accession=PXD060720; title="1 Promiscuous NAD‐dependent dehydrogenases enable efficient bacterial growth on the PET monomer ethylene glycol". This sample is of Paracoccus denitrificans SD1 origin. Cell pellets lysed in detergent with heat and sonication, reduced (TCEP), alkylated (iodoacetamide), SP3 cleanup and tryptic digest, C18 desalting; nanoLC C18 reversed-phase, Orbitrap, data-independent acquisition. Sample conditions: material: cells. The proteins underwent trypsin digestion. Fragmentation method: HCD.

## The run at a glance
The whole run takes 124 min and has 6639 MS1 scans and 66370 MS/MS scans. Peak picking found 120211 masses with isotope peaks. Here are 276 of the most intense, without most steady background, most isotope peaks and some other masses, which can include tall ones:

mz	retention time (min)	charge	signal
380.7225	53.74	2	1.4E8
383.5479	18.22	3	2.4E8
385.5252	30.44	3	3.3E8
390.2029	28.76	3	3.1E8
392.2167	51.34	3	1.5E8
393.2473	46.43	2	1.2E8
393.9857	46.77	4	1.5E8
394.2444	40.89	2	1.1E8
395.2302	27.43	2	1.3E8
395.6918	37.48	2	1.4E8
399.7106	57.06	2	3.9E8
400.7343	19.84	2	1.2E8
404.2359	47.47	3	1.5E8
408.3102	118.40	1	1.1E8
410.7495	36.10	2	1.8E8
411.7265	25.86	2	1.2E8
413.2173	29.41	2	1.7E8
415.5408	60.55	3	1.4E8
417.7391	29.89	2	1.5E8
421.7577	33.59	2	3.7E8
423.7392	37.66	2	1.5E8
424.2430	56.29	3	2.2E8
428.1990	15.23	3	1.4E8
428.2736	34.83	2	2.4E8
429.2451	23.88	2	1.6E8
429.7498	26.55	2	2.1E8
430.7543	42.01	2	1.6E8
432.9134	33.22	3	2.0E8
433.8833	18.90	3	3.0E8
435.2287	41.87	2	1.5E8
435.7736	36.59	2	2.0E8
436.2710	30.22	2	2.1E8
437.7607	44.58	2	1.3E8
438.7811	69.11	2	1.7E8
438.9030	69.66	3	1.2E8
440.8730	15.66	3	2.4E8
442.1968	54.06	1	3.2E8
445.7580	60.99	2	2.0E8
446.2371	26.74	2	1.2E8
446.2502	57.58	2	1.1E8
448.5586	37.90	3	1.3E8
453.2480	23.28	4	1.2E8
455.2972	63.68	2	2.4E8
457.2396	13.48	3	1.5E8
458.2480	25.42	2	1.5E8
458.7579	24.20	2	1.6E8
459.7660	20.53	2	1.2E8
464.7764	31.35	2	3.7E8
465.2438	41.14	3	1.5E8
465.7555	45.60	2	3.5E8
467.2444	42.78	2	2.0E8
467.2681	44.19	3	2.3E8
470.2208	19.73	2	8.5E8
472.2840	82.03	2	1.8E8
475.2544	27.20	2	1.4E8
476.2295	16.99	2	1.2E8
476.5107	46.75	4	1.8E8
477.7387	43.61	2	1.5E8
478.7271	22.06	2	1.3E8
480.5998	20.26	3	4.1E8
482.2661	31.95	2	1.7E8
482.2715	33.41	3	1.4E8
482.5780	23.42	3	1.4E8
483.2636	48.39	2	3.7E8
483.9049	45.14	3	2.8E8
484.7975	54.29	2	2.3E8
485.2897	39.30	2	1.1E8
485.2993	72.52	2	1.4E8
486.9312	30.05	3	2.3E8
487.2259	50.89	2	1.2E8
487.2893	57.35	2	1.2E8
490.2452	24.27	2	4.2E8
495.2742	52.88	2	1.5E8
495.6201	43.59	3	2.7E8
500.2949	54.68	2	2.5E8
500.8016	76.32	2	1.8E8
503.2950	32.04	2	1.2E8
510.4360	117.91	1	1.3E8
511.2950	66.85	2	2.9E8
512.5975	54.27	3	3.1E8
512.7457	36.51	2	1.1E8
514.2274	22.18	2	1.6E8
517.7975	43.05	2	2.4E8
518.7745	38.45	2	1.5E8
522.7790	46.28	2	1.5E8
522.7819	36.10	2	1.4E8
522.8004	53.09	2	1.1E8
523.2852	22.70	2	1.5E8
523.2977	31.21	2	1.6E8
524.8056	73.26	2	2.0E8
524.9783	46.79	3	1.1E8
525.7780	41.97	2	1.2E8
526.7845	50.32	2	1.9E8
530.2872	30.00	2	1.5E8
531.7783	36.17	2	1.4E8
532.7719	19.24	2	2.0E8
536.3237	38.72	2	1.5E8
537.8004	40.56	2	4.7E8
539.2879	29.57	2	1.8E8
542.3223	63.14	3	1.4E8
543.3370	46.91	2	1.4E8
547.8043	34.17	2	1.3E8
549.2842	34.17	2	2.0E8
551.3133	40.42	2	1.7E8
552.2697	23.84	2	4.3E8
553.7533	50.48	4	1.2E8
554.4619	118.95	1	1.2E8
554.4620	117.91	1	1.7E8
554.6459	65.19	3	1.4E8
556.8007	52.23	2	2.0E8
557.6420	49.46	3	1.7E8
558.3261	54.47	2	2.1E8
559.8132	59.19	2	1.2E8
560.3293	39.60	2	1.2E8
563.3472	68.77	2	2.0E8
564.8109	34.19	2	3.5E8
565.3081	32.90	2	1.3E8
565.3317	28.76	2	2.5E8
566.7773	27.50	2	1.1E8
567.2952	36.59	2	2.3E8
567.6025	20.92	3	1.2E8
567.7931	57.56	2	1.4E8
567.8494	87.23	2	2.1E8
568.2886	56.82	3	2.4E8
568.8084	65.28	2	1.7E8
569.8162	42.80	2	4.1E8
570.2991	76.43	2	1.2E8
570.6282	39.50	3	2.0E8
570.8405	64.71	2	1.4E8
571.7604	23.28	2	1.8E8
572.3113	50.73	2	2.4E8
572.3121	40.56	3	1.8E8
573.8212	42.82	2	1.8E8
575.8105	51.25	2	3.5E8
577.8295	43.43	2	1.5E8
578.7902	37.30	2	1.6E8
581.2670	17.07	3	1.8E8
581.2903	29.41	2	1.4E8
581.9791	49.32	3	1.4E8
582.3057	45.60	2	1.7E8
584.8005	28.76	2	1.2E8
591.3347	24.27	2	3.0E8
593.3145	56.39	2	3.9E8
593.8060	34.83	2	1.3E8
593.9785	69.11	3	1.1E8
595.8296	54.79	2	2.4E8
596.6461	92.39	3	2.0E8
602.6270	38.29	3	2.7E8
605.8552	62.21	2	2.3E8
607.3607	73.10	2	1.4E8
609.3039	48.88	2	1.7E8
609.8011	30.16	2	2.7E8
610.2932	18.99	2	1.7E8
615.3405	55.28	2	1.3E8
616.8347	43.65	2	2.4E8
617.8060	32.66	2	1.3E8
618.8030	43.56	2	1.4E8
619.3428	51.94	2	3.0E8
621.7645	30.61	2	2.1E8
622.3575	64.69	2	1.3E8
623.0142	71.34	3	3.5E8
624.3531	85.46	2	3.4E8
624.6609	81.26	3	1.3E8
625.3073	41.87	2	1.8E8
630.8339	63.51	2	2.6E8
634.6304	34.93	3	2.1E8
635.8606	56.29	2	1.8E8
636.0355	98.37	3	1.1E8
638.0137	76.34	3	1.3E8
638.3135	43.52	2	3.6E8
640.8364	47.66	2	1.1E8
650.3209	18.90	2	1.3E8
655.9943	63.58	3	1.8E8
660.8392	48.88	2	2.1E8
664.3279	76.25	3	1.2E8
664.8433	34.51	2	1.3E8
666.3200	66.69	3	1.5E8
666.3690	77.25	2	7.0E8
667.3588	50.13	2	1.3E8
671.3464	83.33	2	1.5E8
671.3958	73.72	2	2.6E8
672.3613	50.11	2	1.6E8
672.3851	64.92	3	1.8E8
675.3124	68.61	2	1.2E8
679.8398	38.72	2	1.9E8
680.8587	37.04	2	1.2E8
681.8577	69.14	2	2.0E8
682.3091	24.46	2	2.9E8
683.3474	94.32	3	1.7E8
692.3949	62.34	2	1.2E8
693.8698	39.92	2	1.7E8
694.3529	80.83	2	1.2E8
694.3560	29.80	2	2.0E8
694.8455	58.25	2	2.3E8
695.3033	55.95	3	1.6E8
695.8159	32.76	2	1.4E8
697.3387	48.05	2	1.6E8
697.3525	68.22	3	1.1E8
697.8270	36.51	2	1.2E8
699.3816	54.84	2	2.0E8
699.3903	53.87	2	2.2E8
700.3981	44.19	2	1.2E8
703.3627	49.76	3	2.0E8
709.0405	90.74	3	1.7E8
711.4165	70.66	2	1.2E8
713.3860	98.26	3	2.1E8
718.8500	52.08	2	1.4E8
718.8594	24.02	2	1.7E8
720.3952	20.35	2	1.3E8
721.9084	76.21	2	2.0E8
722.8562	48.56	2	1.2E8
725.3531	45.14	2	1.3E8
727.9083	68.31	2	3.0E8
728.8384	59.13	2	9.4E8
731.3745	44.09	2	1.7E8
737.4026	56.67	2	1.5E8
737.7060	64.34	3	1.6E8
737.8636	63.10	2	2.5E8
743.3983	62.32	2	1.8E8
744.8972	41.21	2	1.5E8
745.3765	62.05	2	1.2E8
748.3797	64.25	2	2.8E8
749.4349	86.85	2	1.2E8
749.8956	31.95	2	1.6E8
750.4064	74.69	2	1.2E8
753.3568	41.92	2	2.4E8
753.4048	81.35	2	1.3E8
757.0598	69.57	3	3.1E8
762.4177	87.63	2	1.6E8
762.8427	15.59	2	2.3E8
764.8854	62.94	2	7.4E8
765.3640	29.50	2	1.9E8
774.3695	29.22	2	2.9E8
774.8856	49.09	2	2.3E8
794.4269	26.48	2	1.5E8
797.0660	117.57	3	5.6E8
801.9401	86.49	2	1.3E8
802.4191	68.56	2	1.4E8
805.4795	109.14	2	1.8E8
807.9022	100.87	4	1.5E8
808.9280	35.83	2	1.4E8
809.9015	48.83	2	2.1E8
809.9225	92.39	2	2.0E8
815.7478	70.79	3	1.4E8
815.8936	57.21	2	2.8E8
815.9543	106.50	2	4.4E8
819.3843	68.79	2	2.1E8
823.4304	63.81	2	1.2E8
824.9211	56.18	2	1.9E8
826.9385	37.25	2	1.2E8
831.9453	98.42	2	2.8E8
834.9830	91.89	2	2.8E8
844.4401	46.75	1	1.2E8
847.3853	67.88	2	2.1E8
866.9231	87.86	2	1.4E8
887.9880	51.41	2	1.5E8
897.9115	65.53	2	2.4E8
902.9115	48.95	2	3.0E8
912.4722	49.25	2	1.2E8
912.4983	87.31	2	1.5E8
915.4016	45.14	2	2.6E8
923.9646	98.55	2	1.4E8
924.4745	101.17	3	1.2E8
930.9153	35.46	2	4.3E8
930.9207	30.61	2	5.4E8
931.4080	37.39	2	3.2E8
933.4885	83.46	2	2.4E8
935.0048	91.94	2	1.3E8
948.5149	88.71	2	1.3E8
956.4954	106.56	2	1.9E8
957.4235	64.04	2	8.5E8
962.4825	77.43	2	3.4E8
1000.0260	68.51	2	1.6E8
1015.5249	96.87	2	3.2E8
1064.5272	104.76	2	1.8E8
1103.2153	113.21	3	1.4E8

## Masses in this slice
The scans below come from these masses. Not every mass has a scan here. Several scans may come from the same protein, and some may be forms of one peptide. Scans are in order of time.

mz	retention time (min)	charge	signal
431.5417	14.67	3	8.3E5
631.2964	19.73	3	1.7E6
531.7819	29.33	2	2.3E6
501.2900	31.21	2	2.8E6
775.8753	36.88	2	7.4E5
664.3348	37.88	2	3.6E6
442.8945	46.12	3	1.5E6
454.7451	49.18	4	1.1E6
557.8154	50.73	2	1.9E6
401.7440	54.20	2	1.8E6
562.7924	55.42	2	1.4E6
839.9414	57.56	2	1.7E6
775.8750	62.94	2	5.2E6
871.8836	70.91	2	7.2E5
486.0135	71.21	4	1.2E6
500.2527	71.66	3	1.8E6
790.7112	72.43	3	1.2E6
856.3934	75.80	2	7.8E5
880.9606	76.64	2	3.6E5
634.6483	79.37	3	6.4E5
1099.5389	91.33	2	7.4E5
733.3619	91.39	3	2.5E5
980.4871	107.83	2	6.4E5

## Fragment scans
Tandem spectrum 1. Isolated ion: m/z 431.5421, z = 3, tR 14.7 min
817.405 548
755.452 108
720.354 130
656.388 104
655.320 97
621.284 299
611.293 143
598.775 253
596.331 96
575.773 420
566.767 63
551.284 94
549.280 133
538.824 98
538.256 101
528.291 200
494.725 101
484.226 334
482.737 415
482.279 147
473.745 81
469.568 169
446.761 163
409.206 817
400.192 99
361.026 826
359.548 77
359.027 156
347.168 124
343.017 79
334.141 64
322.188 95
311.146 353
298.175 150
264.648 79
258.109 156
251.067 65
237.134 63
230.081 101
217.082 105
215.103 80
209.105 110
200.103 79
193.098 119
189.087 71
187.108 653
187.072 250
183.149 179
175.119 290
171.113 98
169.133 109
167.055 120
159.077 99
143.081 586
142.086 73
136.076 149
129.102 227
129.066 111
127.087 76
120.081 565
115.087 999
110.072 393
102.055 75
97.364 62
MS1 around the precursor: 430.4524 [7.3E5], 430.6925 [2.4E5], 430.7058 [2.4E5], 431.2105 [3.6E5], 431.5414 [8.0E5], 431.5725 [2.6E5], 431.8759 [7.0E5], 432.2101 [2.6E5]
Peak labels: 175.119 -> y1, 347.168 -> y3, 484.226 -> y4, 621.284 -> y5, 311.146 -> y5++, 720.354 -> y6, 817.405 -> y7, 409.206 -> y7++, 482.737 -> y8++, 575.773 -> y10++, 611.293 -> y11++, 143.081 -> b2, 200.103 -> b3, 538.256 -> y9-H2O++, 566.767 -> y10-H2O++, 115.087 -> a2, 129.066 -> int(AG), 159.077 -> int(GE-CO), 187.072 -> int(GE), 237.134 -> int(VH), 258.109 -> int(AGE), 334.141 -> int(GEF), 102.055 -> Imm-E, 110.072 -> Imm-H, 120.081 -> Imm-F
Likeliest peptide: AAGEFPVHHGDR
Conf.: 0.99

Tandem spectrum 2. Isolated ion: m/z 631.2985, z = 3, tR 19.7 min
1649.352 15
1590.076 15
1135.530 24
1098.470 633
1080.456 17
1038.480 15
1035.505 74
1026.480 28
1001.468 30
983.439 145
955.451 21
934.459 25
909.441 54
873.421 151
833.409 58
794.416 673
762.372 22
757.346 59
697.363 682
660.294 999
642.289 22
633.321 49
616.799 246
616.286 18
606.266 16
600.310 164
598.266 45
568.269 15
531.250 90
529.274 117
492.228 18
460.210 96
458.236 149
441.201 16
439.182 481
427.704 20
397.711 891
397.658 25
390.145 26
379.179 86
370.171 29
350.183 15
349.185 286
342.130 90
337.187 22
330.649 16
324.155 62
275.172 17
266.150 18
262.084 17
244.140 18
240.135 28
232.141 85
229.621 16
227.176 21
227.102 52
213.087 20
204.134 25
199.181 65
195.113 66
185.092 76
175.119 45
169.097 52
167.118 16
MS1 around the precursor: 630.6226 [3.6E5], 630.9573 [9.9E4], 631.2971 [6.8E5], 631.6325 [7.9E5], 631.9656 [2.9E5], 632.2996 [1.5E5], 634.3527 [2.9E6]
Peak labels: no ion series assigned
Likeliest peptide: none found

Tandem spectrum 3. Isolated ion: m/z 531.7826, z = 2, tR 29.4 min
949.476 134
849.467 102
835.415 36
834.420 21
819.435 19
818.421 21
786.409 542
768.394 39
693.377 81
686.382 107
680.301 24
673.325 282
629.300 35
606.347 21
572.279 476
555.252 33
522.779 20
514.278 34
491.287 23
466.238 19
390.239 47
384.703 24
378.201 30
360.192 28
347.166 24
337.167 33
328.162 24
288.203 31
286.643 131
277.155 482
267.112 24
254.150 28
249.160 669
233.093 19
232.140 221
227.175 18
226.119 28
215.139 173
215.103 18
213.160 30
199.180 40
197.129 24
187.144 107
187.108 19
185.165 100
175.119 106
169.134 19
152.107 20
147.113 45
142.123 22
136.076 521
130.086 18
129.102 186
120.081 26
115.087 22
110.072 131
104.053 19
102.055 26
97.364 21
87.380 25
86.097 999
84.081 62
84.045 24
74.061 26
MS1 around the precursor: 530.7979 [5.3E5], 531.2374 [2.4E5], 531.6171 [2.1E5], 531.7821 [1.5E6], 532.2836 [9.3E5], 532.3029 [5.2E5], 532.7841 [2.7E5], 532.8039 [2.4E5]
Peak labels: 175.119 -> y1, 232.140 -> y2, 347.166 -> y3, 572.279 -> y5, 286.643 -> y5++, 673.325 -> y6, 337.167 -> y6++, 786.409 -> y7, 949.476 -> y8, 277.155 -> b2, 390.239 -> b3, 491.287 -> b4, 555.252 -> y5-NH3, 328.162 -> y6-H2O++, 768.394 -> y7-H2O, 384.703 -> y7-H2O++, 466.238 -> y8-H2O++, 249.160 -> a2, 522.779 -> precursor-H2O++, 187.144 -> int(LT-CO), 197.129 -> int(LT-H2O), 215.139 -> int(LT), 226.119 -> int(PQ), 360.192 -> int(YLT-H2O), 378.201 -> int(YLT), 74.061 -> Imm-T, 84.045 -> Imm-Q-NH3, 86.097 -> Imm-L/I, 136.076 -> Imm-Y
Likeliest peptide: IYLTPQDGR
Conf.: 0.99

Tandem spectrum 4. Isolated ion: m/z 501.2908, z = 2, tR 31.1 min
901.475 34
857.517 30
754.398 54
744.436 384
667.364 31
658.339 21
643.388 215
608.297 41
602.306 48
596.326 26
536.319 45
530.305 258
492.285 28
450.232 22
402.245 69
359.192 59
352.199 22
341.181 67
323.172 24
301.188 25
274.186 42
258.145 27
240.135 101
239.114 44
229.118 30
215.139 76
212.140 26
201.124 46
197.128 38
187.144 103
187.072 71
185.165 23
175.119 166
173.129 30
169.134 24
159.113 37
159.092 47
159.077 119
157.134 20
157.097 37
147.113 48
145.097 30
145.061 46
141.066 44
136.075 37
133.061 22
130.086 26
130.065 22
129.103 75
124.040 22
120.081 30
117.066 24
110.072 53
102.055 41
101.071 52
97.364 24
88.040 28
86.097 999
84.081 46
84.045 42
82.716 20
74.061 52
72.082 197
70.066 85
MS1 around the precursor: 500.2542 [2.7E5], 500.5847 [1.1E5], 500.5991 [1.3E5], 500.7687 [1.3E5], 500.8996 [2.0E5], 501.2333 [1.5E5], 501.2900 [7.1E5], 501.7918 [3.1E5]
Peak labels: 175.119 -> y1, 274.186 -> y2, 402.245 -> y3, 530.305 -> y4, 643.388 -> y5, 744.436 -> y6, 857.517 -> y7, 145.061 -> b2, 258.145 -> b3, 359.192 -> b4, 240.135 -> b3-H2O, 341.181 -> b4-H2O, 117.066 -> a2, 492.285 -> precursor-H2O++, 173.129 -> int(SI-CO), 187.144 -> int(IT-CO), 197.128 -> int(IT-H2O), 201.124 -> int(SI), 215.139 -> int(IT), 72.082 -> Imm-V, 74.061 -> Imm-T, 84.045 -> Imm-Q-NH3, 86.097 -> Imm-L/I, 101.071 -> Imm-Q
Likeliest peptide: GSITLQQVR
Conf.: 0.99
Likely also present: THILAIDQGTTSSR (3+), giving 239.114 -> b2, 352.199 -> b3, 450.232 -> y4, 536.319 -> b5, 608.297 -> y6

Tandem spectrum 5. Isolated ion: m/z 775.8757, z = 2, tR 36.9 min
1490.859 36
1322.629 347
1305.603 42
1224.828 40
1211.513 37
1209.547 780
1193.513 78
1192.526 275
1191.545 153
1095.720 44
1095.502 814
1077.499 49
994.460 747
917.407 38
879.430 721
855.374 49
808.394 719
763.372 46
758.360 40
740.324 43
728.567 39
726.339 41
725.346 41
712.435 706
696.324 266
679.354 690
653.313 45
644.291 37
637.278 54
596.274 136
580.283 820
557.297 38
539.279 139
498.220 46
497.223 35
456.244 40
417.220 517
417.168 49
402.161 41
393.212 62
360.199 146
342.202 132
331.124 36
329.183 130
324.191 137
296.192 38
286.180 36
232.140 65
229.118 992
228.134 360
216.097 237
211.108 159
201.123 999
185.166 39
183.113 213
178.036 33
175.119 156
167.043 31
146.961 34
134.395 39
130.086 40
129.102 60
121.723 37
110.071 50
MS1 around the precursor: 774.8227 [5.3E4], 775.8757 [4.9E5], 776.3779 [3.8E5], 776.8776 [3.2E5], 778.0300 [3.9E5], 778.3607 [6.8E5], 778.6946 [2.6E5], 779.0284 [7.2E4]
Peak labels: 175.119 -> y1, 232.140 -> y2, 360.199 -> y4, 417.220 -> y5, 580.283 -> y6, 679.354 -> y7, 808.394 -> y8, 879.430 -> y9, 994.460 -> y10, 1095.502 -> y11, 1209.547 -> y12, 1322.629 -> y13, 229.118 -> b2, 342.202 -> b3, 456.244 -> b4, 557.297 -> b5, 1191.545 -> b11, 1077.499 -> y11-H2O, 1192.526 -> y12-NH3, 596.274 -> y12-H2O++, 1305.603 -> y13-NH3, 653.313 -> y13-NH3++, 211.108 -> b2-H2O, 324.191 -> b3-H2O, 539.279 -> b5-H2O, 725.346 -> b7-H2O, 855.374 -> b8-NH3, 201.123 -> a2, 216.097 -> int(NT), 228.134 -> int(LN), 329.183 -> int(LNT), 331.124 -> int(NTD), 402.161 -> int(NTDA)
Likeliest peptide: EVLNTDAEVYGGAGR
Conf.: 0.99

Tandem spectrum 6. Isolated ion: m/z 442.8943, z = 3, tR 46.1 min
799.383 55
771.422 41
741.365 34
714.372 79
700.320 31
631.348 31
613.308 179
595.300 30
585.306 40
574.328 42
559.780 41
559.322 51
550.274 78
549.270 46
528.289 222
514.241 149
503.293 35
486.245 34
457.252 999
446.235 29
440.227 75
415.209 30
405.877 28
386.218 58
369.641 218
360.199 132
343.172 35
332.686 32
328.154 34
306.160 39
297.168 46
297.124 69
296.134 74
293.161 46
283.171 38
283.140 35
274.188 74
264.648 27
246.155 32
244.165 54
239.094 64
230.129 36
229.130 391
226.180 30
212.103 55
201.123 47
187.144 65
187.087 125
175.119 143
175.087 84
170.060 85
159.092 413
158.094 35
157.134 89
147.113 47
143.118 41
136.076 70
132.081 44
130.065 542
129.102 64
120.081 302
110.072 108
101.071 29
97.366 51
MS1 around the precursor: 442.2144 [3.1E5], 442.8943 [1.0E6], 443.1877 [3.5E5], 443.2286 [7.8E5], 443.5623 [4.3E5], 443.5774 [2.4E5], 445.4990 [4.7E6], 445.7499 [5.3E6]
Peak labels: 175.119 -> y1, 246.155 -> y2, 360.199 -> y3, 457.252 -> y4, 229.130 -> y4++, 528.289 -> y5, 264.648 -> y5++, 714.372 -> y6, 296.134 -> b3, 514.241 -> b5, 613.308 -> b6, 799.383 -> b7, 158.094 -> y1-NH3, 343.172 -> y3-NH3, 440.227 -> y4-NH3, 595.300 -> b6-H2O, 486.245 -> a5, 212.103 -> int(PN), 283.140 -> int(APN), 110.072 -> Imm-H, 120.081 -> Imm-F, 159.092 -> Imm-W
Likeliest peptide: GTHFAVWAPNAR
Conf.: 0.99

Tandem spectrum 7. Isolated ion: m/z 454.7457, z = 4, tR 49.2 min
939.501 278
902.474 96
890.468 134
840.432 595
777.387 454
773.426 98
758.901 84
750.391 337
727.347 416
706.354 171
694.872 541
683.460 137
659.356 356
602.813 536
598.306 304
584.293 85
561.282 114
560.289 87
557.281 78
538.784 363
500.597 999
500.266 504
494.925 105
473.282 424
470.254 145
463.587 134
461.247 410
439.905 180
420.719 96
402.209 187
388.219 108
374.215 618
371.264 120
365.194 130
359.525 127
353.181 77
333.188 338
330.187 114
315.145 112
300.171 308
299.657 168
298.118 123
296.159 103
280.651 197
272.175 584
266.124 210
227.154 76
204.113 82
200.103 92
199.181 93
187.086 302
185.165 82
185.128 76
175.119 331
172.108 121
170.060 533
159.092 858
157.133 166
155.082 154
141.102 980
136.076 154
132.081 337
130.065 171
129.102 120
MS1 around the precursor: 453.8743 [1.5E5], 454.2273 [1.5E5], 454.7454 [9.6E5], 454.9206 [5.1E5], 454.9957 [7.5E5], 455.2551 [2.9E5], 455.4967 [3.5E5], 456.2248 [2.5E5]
Peak labels: 175.119 -> y1, 333.188 -> y3, 461.247 -> y4, 598.306 -> y5, 299.657 -> y5++, 727.347 -> y6, 840.432 -> y7, 420.719 -> y7++, 939.501 -> y8, 470.254 -> y8++, 538.784 -> y9++, 359.525 -> y9+++, 602.813 -> y11++, 402.209 -> y11+++, 659.356 -> y12++, 439.905 -> y12+++, 694.872 -> y13++, 463.587 -> y13+++, 758.901 -> y14++, 300.171 -> b2, 750.391 -> y14-NH3++, 272.175 -> a2, 157.133 -> int(AL-CO), 172.108 -> int(QA-CO), 185.128 -> int(AL), 200.103 -> int(QA), 266.124 -> int(HQ), 315.145 -> int(WQ), 365.194 -> int(GAHV), 159.092 -> Imm-W
Likeliest peptide: LWQALGAHVIEHQGTR
Conf.: 0.99

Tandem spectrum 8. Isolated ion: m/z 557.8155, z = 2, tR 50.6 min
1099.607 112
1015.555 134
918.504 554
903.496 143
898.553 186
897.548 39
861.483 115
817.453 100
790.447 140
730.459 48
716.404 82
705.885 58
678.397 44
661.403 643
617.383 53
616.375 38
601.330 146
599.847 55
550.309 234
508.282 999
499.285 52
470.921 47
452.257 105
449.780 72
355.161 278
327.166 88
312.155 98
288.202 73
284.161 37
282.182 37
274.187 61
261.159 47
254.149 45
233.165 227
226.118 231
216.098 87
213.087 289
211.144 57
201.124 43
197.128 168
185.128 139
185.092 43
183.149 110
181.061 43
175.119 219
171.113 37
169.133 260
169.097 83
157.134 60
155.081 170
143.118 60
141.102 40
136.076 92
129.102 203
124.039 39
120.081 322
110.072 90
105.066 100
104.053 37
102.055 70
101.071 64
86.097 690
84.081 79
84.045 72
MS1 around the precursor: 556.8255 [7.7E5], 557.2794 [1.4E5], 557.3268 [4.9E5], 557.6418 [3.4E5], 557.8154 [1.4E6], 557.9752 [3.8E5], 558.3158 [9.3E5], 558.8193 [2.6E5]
Peak labels: 175.119 -> y1, 288.202 -> y2, 661.403 -> y5, 790.447 -> y6, 861.483 -> y7, 918.504 -> y8, 1015.555 -> y9, 508.282 -> y9++, 197.128 -> b2, 254.149 -> b3, 169.133 -> a2, 155.081 -> int(PG), 226.118 -> int(PGA), 355.161 -> int(PGAE), 84.045 -> Imm-E-H2O, 86.097 -> Imm-L/I, 102.055 -> Imm-E, 136.076 -> Imm-Y
Likeliest peptide: VPGAEPYLLR
Conf.: 0.99

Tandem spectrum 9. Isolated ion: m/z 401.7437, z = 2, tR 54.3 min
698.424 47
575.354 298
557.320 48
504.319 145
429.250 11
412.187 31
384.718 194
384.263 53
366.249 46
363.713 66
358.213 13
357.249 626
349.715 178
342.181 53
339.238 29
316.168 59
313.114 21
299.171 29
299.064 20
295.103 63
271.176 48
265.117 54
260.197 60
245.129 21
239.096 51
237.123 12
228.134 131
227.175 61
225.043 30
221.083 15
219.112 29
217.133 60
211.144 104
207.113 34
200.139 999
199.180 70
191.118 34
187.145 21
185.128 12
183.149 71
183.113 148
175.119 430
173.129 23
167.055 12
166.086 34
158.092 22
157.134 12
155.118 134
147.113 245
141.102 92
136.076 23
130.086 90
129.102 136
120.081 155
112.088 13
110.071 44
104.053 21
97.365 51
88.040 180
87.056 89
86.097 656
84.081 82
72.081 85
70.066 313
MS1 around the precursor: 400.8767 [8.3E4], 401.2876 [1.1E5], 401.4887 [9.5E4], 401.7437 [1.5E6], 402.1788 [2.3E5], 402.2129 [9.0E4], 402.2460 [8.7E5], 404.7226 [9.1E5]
Peak labels: 147.113 -> y1, 260.197 -> y2, 357.249 -> y3, 504.319 -> y4, 575.354 -> y5, 228.134 -> b2, 299.171 -> b3, 129.102 -> y1-H2O, 130.086 -> y1-NH3, 339.238 -> y3-H2O, 87.056 -> a1, 200.139 -> a2, 271.176 -> a3, 157.134 -> int(IA-CO), 183.149 -> int(PL-CO), 185.128 -> int(IA), 191.118 -> int(AF-CO), 211.144 -> int(PL), 217.133 -> int(FP-CO), 219.112 -> int(AF), 245.129 -> int(FP), 316.168 -> int(AFP), 358.213 -> int(FPL), 429.250 -> int(IAFP), 70.066 -> Imm-P, 84.081 -> Imm-K-NH3, 86.097 -> Imm-L/I, 120.081 -> Imm-F
Likeliest peptide: NIAFPLK
Conf.: 0.65
Other contenders: NLAFPLK 0.35
The I/L forms fit the peaks equally well.

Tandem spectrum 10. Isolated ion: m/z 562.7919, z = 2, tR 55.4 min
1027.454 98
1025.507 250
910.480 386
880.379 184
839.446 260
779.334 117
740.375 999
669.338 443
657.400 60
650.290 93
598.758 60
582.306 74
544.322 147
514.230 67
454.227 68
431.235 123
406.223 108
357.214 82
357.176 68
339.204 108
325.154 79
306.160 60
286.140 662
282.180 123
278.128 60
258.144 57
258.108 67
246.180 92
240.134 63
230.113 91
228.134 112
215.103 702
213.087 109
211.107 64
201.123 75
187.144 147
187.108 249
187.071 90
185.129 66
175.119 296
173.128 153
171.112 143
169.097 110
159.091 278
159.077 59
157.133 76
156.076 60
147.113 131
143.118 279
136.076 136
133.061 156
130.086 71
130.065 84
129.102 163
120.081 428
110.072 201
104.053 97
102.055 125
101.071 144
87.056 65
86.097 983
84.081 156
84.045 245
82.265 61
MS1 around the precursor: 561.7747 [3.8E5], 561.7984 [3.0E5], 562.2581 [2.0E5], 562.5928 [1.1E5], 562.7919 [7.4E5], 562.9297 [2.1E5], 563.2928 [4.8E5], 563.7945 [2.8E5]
Peak labels: 175.119 -> y1, 582.306 -> y4, 669.338 -> y5, 740.375 -> y6, 839.446 -> y7, 910.480 -> y8, 1025.507 -> y9, 215.103 -> b2, 286.140 -> b3, 187.108 -> a2, 258.144 -> a3, 143.118 -> int(AV-CO), 159.077 -> int(AS), 171.112 -> int(AV), 187.071 -> int(DA), 357.176 -> int(DAVA), 86.097 -> Imm-L/I, 104.053 -> Imm-M, 136.076 -> Imm-Y
Likeliest peptide: VDAVASMLYR
Conf.: 0.99

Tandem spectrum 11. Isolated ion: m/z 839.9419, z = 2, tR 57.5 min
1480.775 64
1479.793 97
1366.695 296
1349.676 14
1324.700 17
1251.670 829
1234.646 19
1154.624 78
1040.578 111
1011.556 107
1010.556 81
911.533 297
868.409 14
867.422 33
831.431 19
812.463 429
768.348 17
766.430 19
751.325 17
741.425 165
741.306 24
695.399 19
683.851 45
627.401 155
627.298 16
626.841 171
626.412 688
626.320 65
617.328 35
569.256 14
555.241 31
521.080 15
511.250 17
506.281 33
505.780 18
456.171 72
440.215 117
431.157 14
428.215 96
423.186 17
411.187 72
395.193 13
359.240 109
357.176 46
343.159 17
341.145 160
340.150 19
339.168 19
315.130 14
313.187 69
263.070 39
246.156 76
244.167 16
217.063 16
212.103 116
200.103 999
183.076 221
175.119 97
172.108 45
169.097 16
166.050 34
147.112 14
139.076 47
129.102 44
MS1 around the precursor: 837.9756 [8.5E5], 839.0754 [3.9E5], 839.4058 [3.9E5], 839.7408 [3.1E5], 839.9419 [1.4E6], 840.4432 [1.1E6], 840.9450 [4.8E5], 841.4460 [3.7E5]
Peak labels: 175.119 -> y1, 246.156 -> y2, 359.240 -> y3, 741.425 -> y7, 812.463 -> y8, 911.533 -> y9, 1040.578 -> y10, 1154.624 -> y11, 1251.670 -> y12, 1366.695 -> y13, 683.851 -> y13++, 1479.793 -> y14, 200.103 -> b2, 313.187 -> b3, 428.215 -> b4, 768.348 -> b7, 867.422 -> b8, 1234.646 -> y12-NH3, 617.328 -> y12-H2O++, 1349.676 -> y13-NH3, 183.076 -> b2-NH3, 411.187 -> b4-NH3, 751.325 -> b7-NH3, 172.108 -> a2, 831.431 -> precursor-NH3++, 169.097 -> int(PA), 212.103 -> int(PN), 341.145 -> int(PNE), 343.159 -> int(NEV), 357.176 -> int(QID), 440.215 -> int(IDPN), 456.171 -> int(DPNE), 511.250 -> int(PNEVA)
Likeliest peptide: AQIDPNEVADPAVLAR
Conf.: 0.99

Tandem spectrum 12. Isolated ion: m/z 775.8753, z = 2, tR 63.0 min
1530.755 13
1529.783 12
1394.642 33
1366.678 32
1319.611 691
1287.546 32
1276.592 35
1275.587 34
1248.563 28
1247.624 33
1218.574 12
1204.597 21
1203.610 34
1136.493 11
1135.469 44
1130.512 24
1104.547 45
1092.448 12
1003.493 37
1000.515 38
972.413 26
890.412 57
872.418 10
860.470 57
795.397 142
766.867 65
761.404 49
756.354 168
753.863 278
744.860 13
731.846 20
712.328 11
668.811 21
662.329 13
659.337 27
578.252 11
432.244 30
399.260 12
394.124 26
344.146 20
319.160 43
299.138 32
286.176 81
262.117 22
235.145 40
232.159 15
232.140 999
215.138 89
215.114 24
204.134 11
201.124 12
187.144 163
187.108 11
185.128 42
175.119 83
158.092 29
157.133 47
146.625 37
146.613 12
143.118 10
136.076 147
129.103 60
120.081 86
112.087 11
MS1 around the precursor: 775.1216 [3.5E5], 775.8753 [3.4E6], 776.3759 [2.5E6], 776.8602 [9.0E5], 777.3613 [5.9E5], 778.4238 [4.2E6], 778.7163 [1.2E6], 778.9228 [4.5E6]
Peak labels: 175.119 -> y1, 232.140 -> y2, 1248.563 -> b12, 1319.611 -> b13, 158.092 -> y1-NH3, 215.114 -> y2-NH3, 662.329 -> y7-NH3, 201.124 -> a2, 766.867 -> precursor-H2O++, 112.087 -> Imm-R-NH3, 136.076 -> Imm-Y
Likeliest peptide: EVLNTDAEVYGGAGR
Conf.: 0.30
Other contenders: something else 0.70

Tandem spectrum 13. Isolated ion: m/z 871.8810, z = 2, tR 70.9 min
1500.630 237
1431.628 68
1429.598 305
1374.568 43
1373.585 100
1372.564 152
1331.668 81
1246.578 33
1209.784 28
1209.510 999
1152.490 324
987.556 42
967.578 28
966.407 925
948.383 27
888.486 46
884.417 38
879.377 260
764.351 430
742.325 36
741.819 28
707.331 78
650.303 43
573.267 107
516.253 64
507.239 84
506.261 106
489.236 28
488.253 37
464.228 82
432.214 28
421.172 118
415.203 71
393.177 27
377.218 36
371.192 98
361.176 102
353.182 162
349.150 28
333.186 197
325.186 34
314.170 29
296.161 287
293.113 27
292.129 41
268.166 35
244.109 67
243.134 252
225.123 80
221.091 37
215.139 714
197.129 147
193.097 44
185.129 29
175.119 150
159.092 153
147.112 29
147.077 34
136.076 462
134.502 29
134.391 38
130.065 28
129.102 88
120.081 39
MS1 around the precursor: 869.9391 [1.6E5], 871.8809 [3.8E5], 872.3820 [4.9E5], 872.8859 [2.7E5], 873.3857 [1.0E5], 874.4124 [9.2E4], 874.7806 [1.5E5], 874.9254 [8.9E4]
Peak labels: 175.119 -> y1, 333.186 -> y3, 464.228 -> y4, 650.303 -> y5, 707.331 -> y6, 764.351 -> y7, 879.377 -> y8, 966.407 -> y9, 1152.490 -> y10, 1209.510 -> y11, 1372.564 -> y12, 1429.598 -> y13, 1500.630 -> y14, 243.134 -> b2, 314.170 -> b3, 371.192 -> b4, 741.819 -> y14-H2O++, 225.123 -> b2-H2O, 296.161 -> b3-H2O, 353.182 -> b4-H2O, 573.267 -> b6-H2O, 215.139 -> a2, 185.129 -> int(IA), 193.097 -> int(GY-CO), 221.091 -> int(GY), 244.109 -> int(GW), 292.129 -> int(AGY), 349.150 -> int(AGYG), 136.076 -> Imm-Y, 159.092 -> Imm-W, 742.325 -> y14-H2O++ iso1
Likeliest peptide: EIAGYGWSDGGWMGTR
Conf.: 0.99

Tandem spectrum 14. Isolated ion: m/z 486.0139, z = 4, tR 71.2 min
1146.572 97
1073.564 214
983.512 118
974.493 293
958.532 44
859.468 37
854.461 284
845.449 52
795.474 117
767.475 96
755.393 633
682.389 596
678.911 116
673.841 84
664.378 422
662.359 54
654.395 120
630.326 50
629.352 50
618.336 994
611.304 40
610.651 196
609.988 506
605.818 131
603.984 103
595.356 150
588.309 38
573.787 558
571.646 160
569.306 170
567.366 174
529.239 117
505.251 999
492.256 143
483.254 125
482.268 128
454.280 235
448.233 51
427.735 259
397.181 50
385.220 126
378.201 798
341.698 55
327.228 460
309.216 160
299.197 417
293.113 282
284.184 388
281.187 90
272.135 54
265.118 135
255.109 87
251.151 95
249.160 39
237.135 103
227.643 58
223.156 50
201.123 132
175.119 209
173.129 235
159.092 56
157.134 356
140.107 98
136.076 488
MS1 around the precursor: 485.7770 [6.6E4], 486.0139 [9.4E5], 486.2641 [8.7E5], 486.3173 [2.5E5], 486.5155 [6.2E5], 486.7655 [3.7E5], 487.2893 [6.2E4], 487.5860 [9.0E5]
Peak labels: 175.119 -> y1, 448.233 -> y3, 505.251 -> y4, 618.336 -> y5, 755.393 -> y6, 378.201 -> y6++, 854.461 -> y7, 427.735 -> y7++, 983.512 -> y8, 492.256 -> y8++, 1146.572 -> y9, 573.787 -> y9++, 630.326 -> y10++, 673.841 -> y11++, 571.646 -> y14+++, 609.988 -> y15+++, 385.220 -> b3, 482.268 -> b4, 595.356 -> b5, 682.389 -> b6, 341.698 -> b6++, 795.474 -> b7, 958.532 -> b8, 662.359 -> b11++, 483.254 -> y8-H2O++, 664.378 -> b6-H2O, 201.123 -> a2, 454.280 -> a4, 654.395 -> a6, 767.475 -> a7, 223.156 -> int(HL-CO), 237.135 -> int(VH), 251.151 -> int(HL), 265.118 -> int(YE-CO), 272.135 -> int(DR), 293.113 -> int(YE), 529.239 -> int(YEVH), 136.076 -> Imm-Y, 159.092 -> Imm-W
Likeliest peptide: IDRPISIYEVHLGSWR
Conf.: 0.99

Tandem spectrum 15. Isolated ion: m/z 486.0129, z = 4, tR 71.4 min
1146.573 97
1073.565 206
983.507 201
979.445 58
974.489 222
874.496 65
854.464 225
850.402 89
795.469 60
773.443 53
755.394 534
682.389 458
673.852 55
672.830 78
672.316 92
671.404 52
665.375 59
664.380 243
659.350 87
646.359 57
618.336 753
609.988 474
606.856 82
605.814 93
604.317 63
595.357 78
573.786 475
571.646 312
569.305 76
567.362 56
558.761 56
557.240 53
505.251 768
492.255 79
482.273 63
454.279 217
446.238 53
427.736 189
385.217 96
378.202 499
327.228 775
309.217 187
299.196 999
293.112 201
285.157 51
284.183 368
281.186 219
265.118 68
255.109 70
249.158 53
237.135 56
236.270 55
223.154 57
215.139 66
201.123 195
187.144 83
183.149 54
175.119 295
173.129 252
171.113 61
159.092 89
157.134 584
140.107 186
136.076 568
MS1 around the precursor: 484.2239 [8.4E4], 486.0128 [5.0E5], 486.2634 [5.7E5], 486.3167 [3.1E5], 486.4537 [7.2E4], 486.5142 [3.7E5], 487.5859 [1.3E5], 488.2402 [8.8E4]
Same precursor as scan 14 and at about the same time. The peaks in common include that scan's y7++, y8, y8++, y9, y9++, y11++, y14+++ and y15+++.
Peak labels: 175.119 -> y1, 505.251 -> y4, 618.336 -> y5, 755.394 -> y6, 378.202 -> y6++, 854.464 -> y7, 427.736 -> y7++, 983.507 -> y8, 492.255 -> y8++, 1146.573 -> y9, 573.786 -> y9++, 673.852 -> y11++, 571.646 -> y14+++, 609.988 -> y15+++, 385.217 -> b3, 482.273 -> b4, 595.357 -> b5, 682.389 -> b6, 795.469 -> b7, 664.380 -> b6-H2O, 201.123 -> a2, 454.279 -> a4, 567.362 -> a5, 171.113 -> int(LG), 237.135 -> int(VH), 265.118 -> int(YE-CO), 293.112 -> int(YE), 136.076 -> Imm-Y, 159.092 -> Imm-W
Likeliest peptide: IDRPISIYEVHLGSWR
Conf.: 0.99

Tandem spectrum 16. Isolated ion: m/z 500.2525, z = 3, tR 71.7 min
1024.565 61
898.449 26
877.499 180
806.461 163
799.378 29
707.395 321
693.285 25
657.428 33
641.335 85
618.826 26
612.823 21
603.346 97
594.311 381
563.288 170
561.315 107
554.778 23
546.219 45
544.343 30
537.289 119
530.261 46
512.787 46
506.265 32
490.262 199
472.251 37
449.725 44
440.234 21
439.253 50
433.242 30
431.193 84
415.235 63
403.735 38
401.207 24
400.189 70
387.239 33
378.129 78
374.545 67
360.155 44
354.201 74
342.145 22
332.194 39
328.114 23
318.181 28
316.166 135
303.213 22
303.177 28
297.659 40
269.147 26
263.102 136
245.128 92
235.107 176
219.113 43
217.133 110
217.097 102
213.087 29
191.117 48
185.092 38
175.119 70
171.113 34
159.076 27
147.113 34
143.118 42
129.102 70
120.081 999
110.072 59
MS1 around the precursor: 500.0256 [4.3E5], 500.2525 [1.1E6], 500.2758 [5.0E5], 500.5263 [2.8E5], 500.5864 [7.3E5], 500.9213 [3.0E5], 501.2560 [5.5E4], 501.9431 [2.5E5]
Peak labels: 175.119 -> y1, 303.177 -> y2, 440.234 -> y3, 537.289 -> y4, 269.147 -> y4++, 594.311 -> y5, 297.659 -> y5++, 707.395 -> y6, 354.201 -> y6++, 806.461 -> y7, 403.735 -> y7++, 877.499 -> y8, 439.253 -> y8++, 1024.565 -> y9, 512.787 -> y9++, 561.315 -> y10++, 374.545 -> y10+++, 618.826 -> y11++, 263.102 -> b2, 378.129 -> b3, 693.285 -> b6, 235.107 -> a2, 143.118 -> int(AV-CO), 171.113 -> int(AV), 185.092 -> int(DP-CO), 191.117 -> int(FA-CO), 213.087 -> int(DP), 217.133 -> int(PF-CO), 219.113 -> int(FA), 245.128 -> int(PF), 316.166 -> int(PFA), 318.181 -> int(FAV), 328.114 -> int(DDP), 360.155 -> int(DPF), 415.235 -> int(PFAV), 431.193 -> int(DPFA), 110.072 -> Imm-H, 120.081 -> Imm-F
Likeliest peptide: FDDPFAVLGPHQR
Conf.: 0.99
Likely also present: KDVDGFHVLNVGLLGTGQK (4+), giving 147.113 -> y1, 332.194 -> y3, 433.242 -> y4, 490.262 -> y5, 603.346 -> y6

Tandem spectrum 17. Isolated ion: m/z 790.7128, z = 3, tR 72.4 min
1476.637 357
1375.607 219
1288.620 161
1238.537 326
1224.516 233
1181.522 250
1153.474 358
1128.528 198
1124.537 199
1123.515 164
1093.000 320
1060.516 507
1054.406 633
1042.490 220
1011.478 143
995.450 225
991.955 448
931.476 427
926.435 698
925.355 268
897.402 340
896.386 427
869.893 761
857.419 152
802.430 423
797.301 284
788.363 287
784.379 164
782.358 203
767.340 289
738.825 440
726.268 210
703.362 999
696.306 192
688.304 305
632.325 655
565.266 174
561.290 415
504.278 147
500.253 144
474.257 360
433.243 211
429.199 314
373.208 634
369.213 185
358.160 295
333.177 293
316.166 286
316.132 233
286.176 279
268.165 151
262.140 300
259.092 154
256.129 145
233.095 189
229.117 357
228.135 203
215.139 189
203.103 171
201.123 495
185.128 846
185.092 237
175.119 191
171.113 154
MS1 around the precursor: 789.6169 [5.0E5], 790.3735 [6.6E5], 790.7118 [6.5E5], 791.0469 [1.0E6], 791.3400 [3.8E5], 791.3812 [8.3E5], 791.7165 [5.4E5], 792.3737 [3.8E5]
Peak labels: 262.140 -> y2, 333.177 -> y3, 565.266 -> y5, 696.306 -> y6, 767.340 -> y7, 896.386 -> y8, 995.450 -> y9, 1123.515 -> y10, 1238.537 -> y11, 1375.607 -> y12, 688.304 -> y12++, 1476.637 -> y13, 738.825 -> y13++, 788.363 -> y14++, 869.893 -> y15++, 926.435 -> y16++, 991.955 -> y17++, 1042.490 -> y18++, 1093.000 -> y19++, 1128.528 -> y20++, 185.128 -> b2, 286.176 -> b3, 268.165 -> b3-H2O, 369.213 -> b4-H2O, 500.253 -> b5-H2O, 784.379 -> precursor-H2O+++, 185.092 -> int(TT-H2O), 201.123 -> int(VT), 203.103 -> int(TT), 228.135 -> int(QV), 229.117 -> int(VE), 233.095 -> int(TM)
Likeliest peptide: LATTMIYVTHDQVEAMTMADK via the M+1 peak
Conf.: 0.99

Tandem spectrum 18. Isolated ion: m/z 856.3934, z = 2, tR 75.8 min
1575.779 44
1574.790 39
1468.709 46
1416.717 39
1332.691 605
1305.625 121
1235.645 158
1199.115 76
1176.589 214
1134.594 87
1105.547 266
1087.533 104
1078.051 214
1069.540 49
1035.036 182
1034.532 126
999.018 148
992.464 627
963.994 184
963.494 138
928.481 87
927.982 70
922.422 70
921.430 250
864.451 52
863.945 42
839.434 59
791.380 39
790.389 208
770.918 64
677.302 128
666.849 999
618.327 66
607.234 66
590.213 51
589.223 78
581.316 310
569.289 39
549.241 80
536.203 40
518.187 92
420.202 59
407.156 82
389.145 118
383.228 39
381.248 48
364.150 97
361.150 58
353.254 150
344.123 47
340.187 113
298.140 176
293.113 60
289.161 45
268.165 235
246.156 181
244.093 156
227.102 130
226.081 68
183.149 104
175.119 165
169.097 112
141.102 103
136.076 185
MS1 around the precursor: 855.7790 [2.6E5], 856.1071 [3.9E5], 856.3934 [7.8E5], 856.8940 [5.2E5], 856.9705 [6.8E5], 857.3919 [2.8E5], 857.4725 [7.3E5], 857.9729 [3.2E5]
Peak labels: 175.119 -> y1, 289.161 -> y2, 420.202 -> y3, 549.241 -> y4, 677.302 -> y5, 790.389 -> y6, 921.430 -> y7, 992.464 -> y8, 1105.547 -> y9, 1176.589 -> y10, 1305.625 -> y11, 244.093 -> b2, 407.156 -> b3, 536.203 -> b4, 607.234 -> b5, 1087.533 -> y9-H2O, 226.081 -> b2-H2O, 389.145 -> b3-H2O, 518.187 -> b4-H2O, 589.223 -> b5-H2O, 590.213 -> b5-NH3, 364.150 -> int(YEA), 136.076 -> Imm-Y
Likeliest peptide: ENYEAIAMLQEMNR
Conf.: 0.99
Likely also present: LGPLPPDLAHEIVDAR (2+), giving 246.156 -> y2, 268.165 -> b3, 381.248 -> b4, 839.434 -> y7, 1235.645 -> y11, 1332.691 -> y12

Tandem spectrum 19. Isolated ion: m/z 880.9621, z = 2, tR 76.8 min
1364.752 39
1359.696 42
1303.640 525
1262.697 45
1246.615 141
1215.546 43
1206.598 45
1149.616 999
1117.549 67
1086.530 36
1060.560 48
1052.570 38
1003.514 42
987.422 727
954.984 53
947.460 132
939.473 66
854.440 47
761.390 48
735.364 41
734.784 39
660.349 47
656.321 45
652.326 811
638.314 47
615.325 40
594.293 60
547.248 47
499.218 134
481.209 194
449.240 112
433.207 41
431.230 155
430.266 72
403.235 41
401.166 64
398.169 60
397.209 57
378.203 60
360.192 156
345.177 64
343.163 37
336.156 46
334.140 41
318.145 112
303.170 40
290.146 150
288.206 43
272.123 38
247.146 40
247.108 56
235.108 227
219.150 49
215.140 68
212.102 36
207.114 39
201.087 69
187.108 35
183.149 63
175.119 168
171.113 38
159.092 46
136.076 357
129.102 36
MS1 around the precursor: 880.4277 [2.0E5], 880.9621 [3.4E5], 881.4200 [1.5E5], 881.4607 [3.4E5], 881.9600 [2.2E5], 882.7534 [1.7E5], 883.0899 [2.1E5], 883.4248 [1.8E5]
Peak labels: 939.473 -> y9, 1052.570 -> y10, 1149.616 -> y11, 1262.697 -> y12, 235.108 -> b2, 398.169 -> b3, 499.218 -> b4, 129.102 -> y1-H2O, 481.209 -> b4-H2O, 594.293 -> b5-H2O, 207.114 -> a2, 318.145 -> int(AYT-H2O), 336.156 -> int(AYT), 360.192 -> int(YTL-H2O), 378.203 -> int(YTL), 397.209 -> int(PIAD), 449.240 -> int(AYTL), 136.076 -> Imm-Y
Likeliest peptide: YAYTLPIADSTAYAIK
Conf.: 0.90

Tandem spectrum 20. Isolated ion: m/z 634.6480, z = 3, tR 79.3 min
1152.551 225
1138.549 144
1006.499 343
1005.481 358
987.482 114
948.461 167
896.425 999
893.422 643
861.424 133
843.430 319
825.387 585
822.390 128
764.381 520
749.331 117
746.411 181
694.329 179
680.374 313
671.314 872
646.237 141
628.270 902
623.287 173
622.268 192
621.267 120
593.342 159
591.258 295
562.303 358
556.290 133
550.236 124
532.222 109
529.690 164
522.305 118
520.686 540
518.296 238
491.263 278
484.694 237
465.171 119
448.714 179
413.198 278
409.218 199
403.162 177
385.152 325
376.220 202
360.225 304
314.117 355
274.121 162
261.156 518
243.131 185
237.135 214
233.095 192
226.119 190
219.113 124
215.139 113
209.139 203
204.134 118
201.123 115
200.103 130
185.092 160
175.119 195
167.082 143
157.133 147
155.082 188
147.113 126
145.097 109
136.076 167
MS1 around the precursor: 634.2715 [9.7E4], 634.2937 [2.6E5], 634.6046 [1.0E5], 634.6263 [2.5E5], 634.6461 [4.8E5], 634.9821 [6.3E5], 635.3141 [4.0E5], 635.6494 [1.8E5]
Peak labels: 147.113 -> y1, 204.134 -> y2, 261.156 -> y3, 360.225 -> y4, 491.263 -> y5, 562.303 -> y6, 764.381 -> y8, 893.422 -> y9, 1006.499 -> y10, 237.135 -> b2, 409.218 -> b4, 556.290 -> b5, 671.314 -> b6, 825.387 -> b8, 413.198 -> b8++, 896.425 -> b9, 448.714 -> b9++, 1138.549 -> b11, 209.139 -> a2, 155.082 -> int(PG), 201.123 -> int(VT), 219.113 -> int(AF), 226.119 -> int(PGA), 274.121 -> int(MAA), 403.162 -> int(EMAA)
Likeliest peptide: HVTAFDPGAIEMAAMVGGK
Conf.: 0.99

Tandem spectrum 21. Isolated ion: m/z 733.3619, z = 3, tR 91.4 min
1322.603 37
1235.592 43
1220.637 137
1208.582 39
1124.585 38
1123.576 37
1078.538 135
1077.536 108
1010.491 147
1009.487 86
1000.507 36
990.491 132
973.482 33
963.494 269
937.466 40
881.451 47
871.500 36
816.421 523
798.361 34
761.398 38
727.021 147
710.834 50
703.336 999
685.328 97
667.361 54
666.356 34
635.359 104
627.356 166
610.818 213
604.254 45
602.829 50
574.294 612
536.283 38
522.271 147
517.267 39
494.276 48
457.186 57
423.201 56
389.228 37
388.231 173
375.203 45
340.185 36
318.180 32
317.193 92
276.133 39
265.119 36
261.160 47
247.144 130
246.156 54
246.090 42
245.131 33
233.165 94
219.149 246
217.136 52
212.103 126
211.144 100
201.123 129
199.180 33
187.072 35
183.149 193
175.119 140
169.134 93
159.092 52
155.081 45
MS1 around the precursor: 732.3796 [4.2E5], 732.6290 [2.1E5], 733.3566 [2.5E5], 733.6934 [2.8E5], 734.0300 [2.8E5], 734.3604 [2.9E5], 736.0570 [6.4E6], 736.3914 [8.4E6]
Peak labels: 175.119 -> y1, 246.156 -> y2, 317.193 -> y3, 388.231 -> y4, 517.267 -> y5, 574.294 -> y6, 703.336 -> y7, 816.421 -> y8, 963.494 -> y9, 1077.536 -> y10, 1208.582 -> y11, 1322.603 -> y12, 247.144 -> b2, 318.180 -> b3, 375.203 -> b4, 522.271 -> b5, 635.359 -> b6, 990.491 -> b10, 1235.592 -> b12, 685.328 -> y7-H2O, 761.398 -> b8-H2O, 973.482 -> b10-NH3, 219.149 -> a2, 494.276 -> a5, 187.072 -> int(EG), 212.103 -> int(PN), 233.165 -> int(FI-CO), 246.090 -> int(NM), 261.160 -> int(FI), 276.133 -> int(AGF), 457.186 -> int(PNMN), 604.254 -> int(PNMNF), 1078.538 -> y10 iso1
Likeliest peptide: FVAGFIGSPNMNFIEGEAAAR
Conf.: 0.99

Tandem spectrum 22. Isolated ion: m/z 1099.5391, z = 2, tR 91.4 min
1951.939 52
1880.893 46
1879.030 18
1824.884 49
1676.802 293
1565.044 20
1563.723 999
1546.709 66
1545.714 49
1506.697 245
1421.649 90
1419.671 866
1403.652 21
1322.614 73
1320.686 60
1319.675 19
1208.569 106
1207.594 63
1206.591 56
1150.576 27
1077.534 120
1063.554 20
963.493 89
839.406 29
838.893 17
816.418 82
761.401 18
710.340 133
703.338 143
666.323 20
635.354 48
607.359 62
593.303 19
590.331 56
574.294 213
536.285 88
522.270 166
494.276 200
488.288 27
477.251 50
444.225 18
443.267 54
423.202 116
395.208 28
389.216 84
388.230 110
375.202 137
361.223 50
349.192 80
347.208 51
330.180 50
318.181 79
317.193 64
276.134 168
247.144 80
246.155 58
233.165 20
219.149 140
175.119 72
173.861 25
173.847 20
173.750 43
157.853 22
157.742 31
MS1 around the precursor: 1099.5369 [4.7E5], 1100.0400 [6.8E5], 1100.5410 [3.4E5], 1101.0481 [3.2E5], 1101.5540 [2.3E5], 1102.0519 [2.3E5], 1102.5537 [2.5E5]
The same neutral mass as scan 21, in a different charge state and at about the same time. Shared peaks include scan 21's y4, y6, y7, y8, y9, y10, y11 and y12.
Peak labels: 175.119 -> y1, 246.155 -> y2, 317.193 -> y3, 388.230 -> y4, 574.294 -> y6, 703.338 -> y7, 816.418 -> y8, 963.493 -> y9, 1077.534 -> y10, 1208.569 -> y11, 1322.614 -> y12, 1419.671 -> y13, 710.340 -> y13++, 1506.697 -> y14, 1563.723 -> y15, 1676.802 -> y16, 1880.893 -> y18, 1951.939 -> y19, 247.144 -> b2, 318.181 -> b3, 375.202 -> b4, 522.270 -> b5, 635.354 -> b6, 1545.714 -> y15-H2O, 1546.709 -> y15-NH3, 761.401 -> b8-H2O, 219.149 -> a2, 347.208 -> a4, 494.276 -> a5, 607.359 -> a6, 276.134 -> int(AGF), 389.216 -> int(AGFI)
Likeliest peptide: FVAGFIGSPNMNFIEGEAAAR
Conf.: 0.99

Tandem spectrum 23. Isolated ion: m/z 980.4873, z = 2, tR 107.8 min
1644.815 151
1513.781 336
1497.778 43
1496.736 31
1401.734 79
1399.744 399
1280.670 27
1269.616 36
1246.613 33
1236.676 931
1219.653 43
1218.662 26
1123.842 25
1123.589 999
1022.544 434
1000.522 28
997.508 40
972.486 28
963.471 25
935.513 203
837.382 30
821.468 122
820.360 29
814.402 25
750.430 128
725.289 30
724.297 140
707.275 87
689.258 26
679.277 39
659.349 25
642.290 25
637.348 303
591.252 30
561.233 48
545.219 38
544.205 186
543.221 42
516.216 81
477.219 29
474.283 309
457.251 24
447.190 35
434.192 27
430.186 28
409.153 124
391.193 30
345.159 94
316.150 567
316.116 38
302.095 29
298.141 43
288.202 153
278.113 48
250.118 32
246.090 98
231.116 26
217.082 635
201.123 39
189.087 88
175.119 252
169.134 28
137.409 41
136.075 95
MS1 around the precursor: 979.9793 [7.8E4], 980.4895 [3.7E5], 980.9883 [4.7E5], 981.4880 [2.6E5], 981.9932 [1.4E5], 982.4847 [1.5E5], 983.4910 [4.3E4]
Peak labels: 175.119 -> y1, 288.202 -> y2, 474.283 -> y3, 637.348 -> y4, 750.430 -> y5, 821.468 -> y6, 935.513 -> y7, 1022.544 -> y8, 1123.589 -> y9, 1236.676 -> y10, 1399.744 -> y11, 1513.781 -> y12, 1644.815 -> y13, 217.082 -> b2, 316.150 -> b3, 447.190 -> b4, 561.233 -> b5, 724.297 -> b6, 837.382 -> b7, 457.251 -> y3-NH3, 1218.662 -> y10-H2O, 1219.653 -> y10-NH3, 1496.736 -> y12-NH3, 814.402 -> y13-NH3++, 298.141 -> b3-H2O, 543.221 -> b5-H2O, 544.205 -> b5-NH3, 707.275 -> b6-NH3, 820.360 -> b7-NH3, 189.087 -> a2, 231.116 -> int(VM), 246.090 -> int(MN), 250.118 -> int(NY-CO), 278.113 -> int(NY), 345.159 -> int(VMN), 409.153 -> int(MNY), 136.075 -> Imm-Y
Likeliest peptide: SEVMNYLTSNALYWLR
Conf.: 0.99

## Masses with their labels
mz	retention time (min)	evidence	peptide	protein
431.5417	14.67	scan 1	AAGEFPVHHGDR	Mannitol ABC transporter ATP-binding protein / sorbitol ABC transporter ATP-binding protein (A1B9P8)
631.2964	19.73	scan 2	unknown	-
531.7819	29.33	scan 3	IYLTPQDGR	Mannitol ABC transporter ATP-binding protein / sorbitol ABC transporter ATP-binding protein (A1B9P8)
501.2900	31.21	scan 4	GSITLQQVR	Mannitol ABC transporter ATP-binding protein / sorbitol ABC transporter ATP-binding protein (A1B9P8)
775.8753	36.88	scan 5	EVLNTDAEVYGGAGR	glgB
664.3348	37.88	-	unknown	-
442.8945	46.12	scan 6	GTHFAVWAPNAR	glgB
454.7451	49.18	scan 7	LWQALGAHVIEHQGTR	glgB
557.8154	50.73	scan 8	VPGAEPYLLR	glgB
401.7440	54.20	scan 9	NIAFPLK (I or L uncertain)	Mannitol ABC transporter ATP-binding protein / sorbitol ABC transporter ATP-binding protein (A1B9P8)
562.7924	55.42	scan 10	VDAVASMLYR	glgB
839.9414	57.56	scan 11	AQIDPNEVADPAVLAR	glgB
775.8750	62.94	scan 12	EVLNTDAEVYGGAGR (only a guess)	glgB, if the peptide is right
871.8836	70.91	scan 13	EIAGYGWSDGGWMGTR	glgB
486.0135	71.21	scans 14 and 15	IDRPISIYEVHLGSWR	glgB
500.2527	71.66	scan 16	FDDPFAVLGPHQR	glgB
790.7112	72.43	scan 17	LATTMIYVTHDQVEAMTMADK via the M+1 peak	Mannitol ABC transporter ATP-binding protein / sorbitol ABC transporter ATP-binding protein (A1B9P8)
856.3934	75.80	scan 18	ENYEAIAMLQEMNR	glgB
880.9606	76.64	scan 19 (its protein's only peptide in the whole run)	YAYTLPIADSTAYAIK	Amino acid ABC transporter substrate-binding protein, PAAT family (A1B161) (rests on one peptide)
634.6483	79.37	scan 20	HVTAFDPGAIEMAAMVGGK	glgB
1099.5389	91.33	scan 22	FVAGFIGSPNMNFIEGEAAAR	Mannitol ABC transporter ATP-binding protein / sorbitol ABC transporter ATP-binding protein (A1B9P8)
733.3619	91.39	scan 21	FVAGFIGSPNMNFIEGEAAAR	Mannitol ABC transporter ATP-binding protein / sorbitol ABC transporter ATP-binding protein (A1B9P8)
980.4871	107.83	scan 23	SEVMNYLTSNALYWLR	glgB

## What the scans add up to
- Scans 1, 3, 4, 9, 17, 21 and 22: 6 peptides of Mannitol ABC transporter ATP-binding protein / sorbitol ABC transporter ATP-binding protein (Pden_4178, A1B9P8). These scans cover residues 2-10, 95-101, 183-203, 229-249 and 301-321 of its 332 residues.
- Scans 5, 6, 7, 8, 10, 11, 13, 14, 15, 16, 18, 20 and 23: 12 peptides of 1,4-alpha-glucan branching enzyme GlgB (glgB, A1BAE8). These scans cover residues 2-17, 23-35, 40-58, 76-85, 121-148, 222-237, 243-258, 383-398, 407-416, 434-447 and 679-693 of its 731 residues. Scan 12 may belong here too.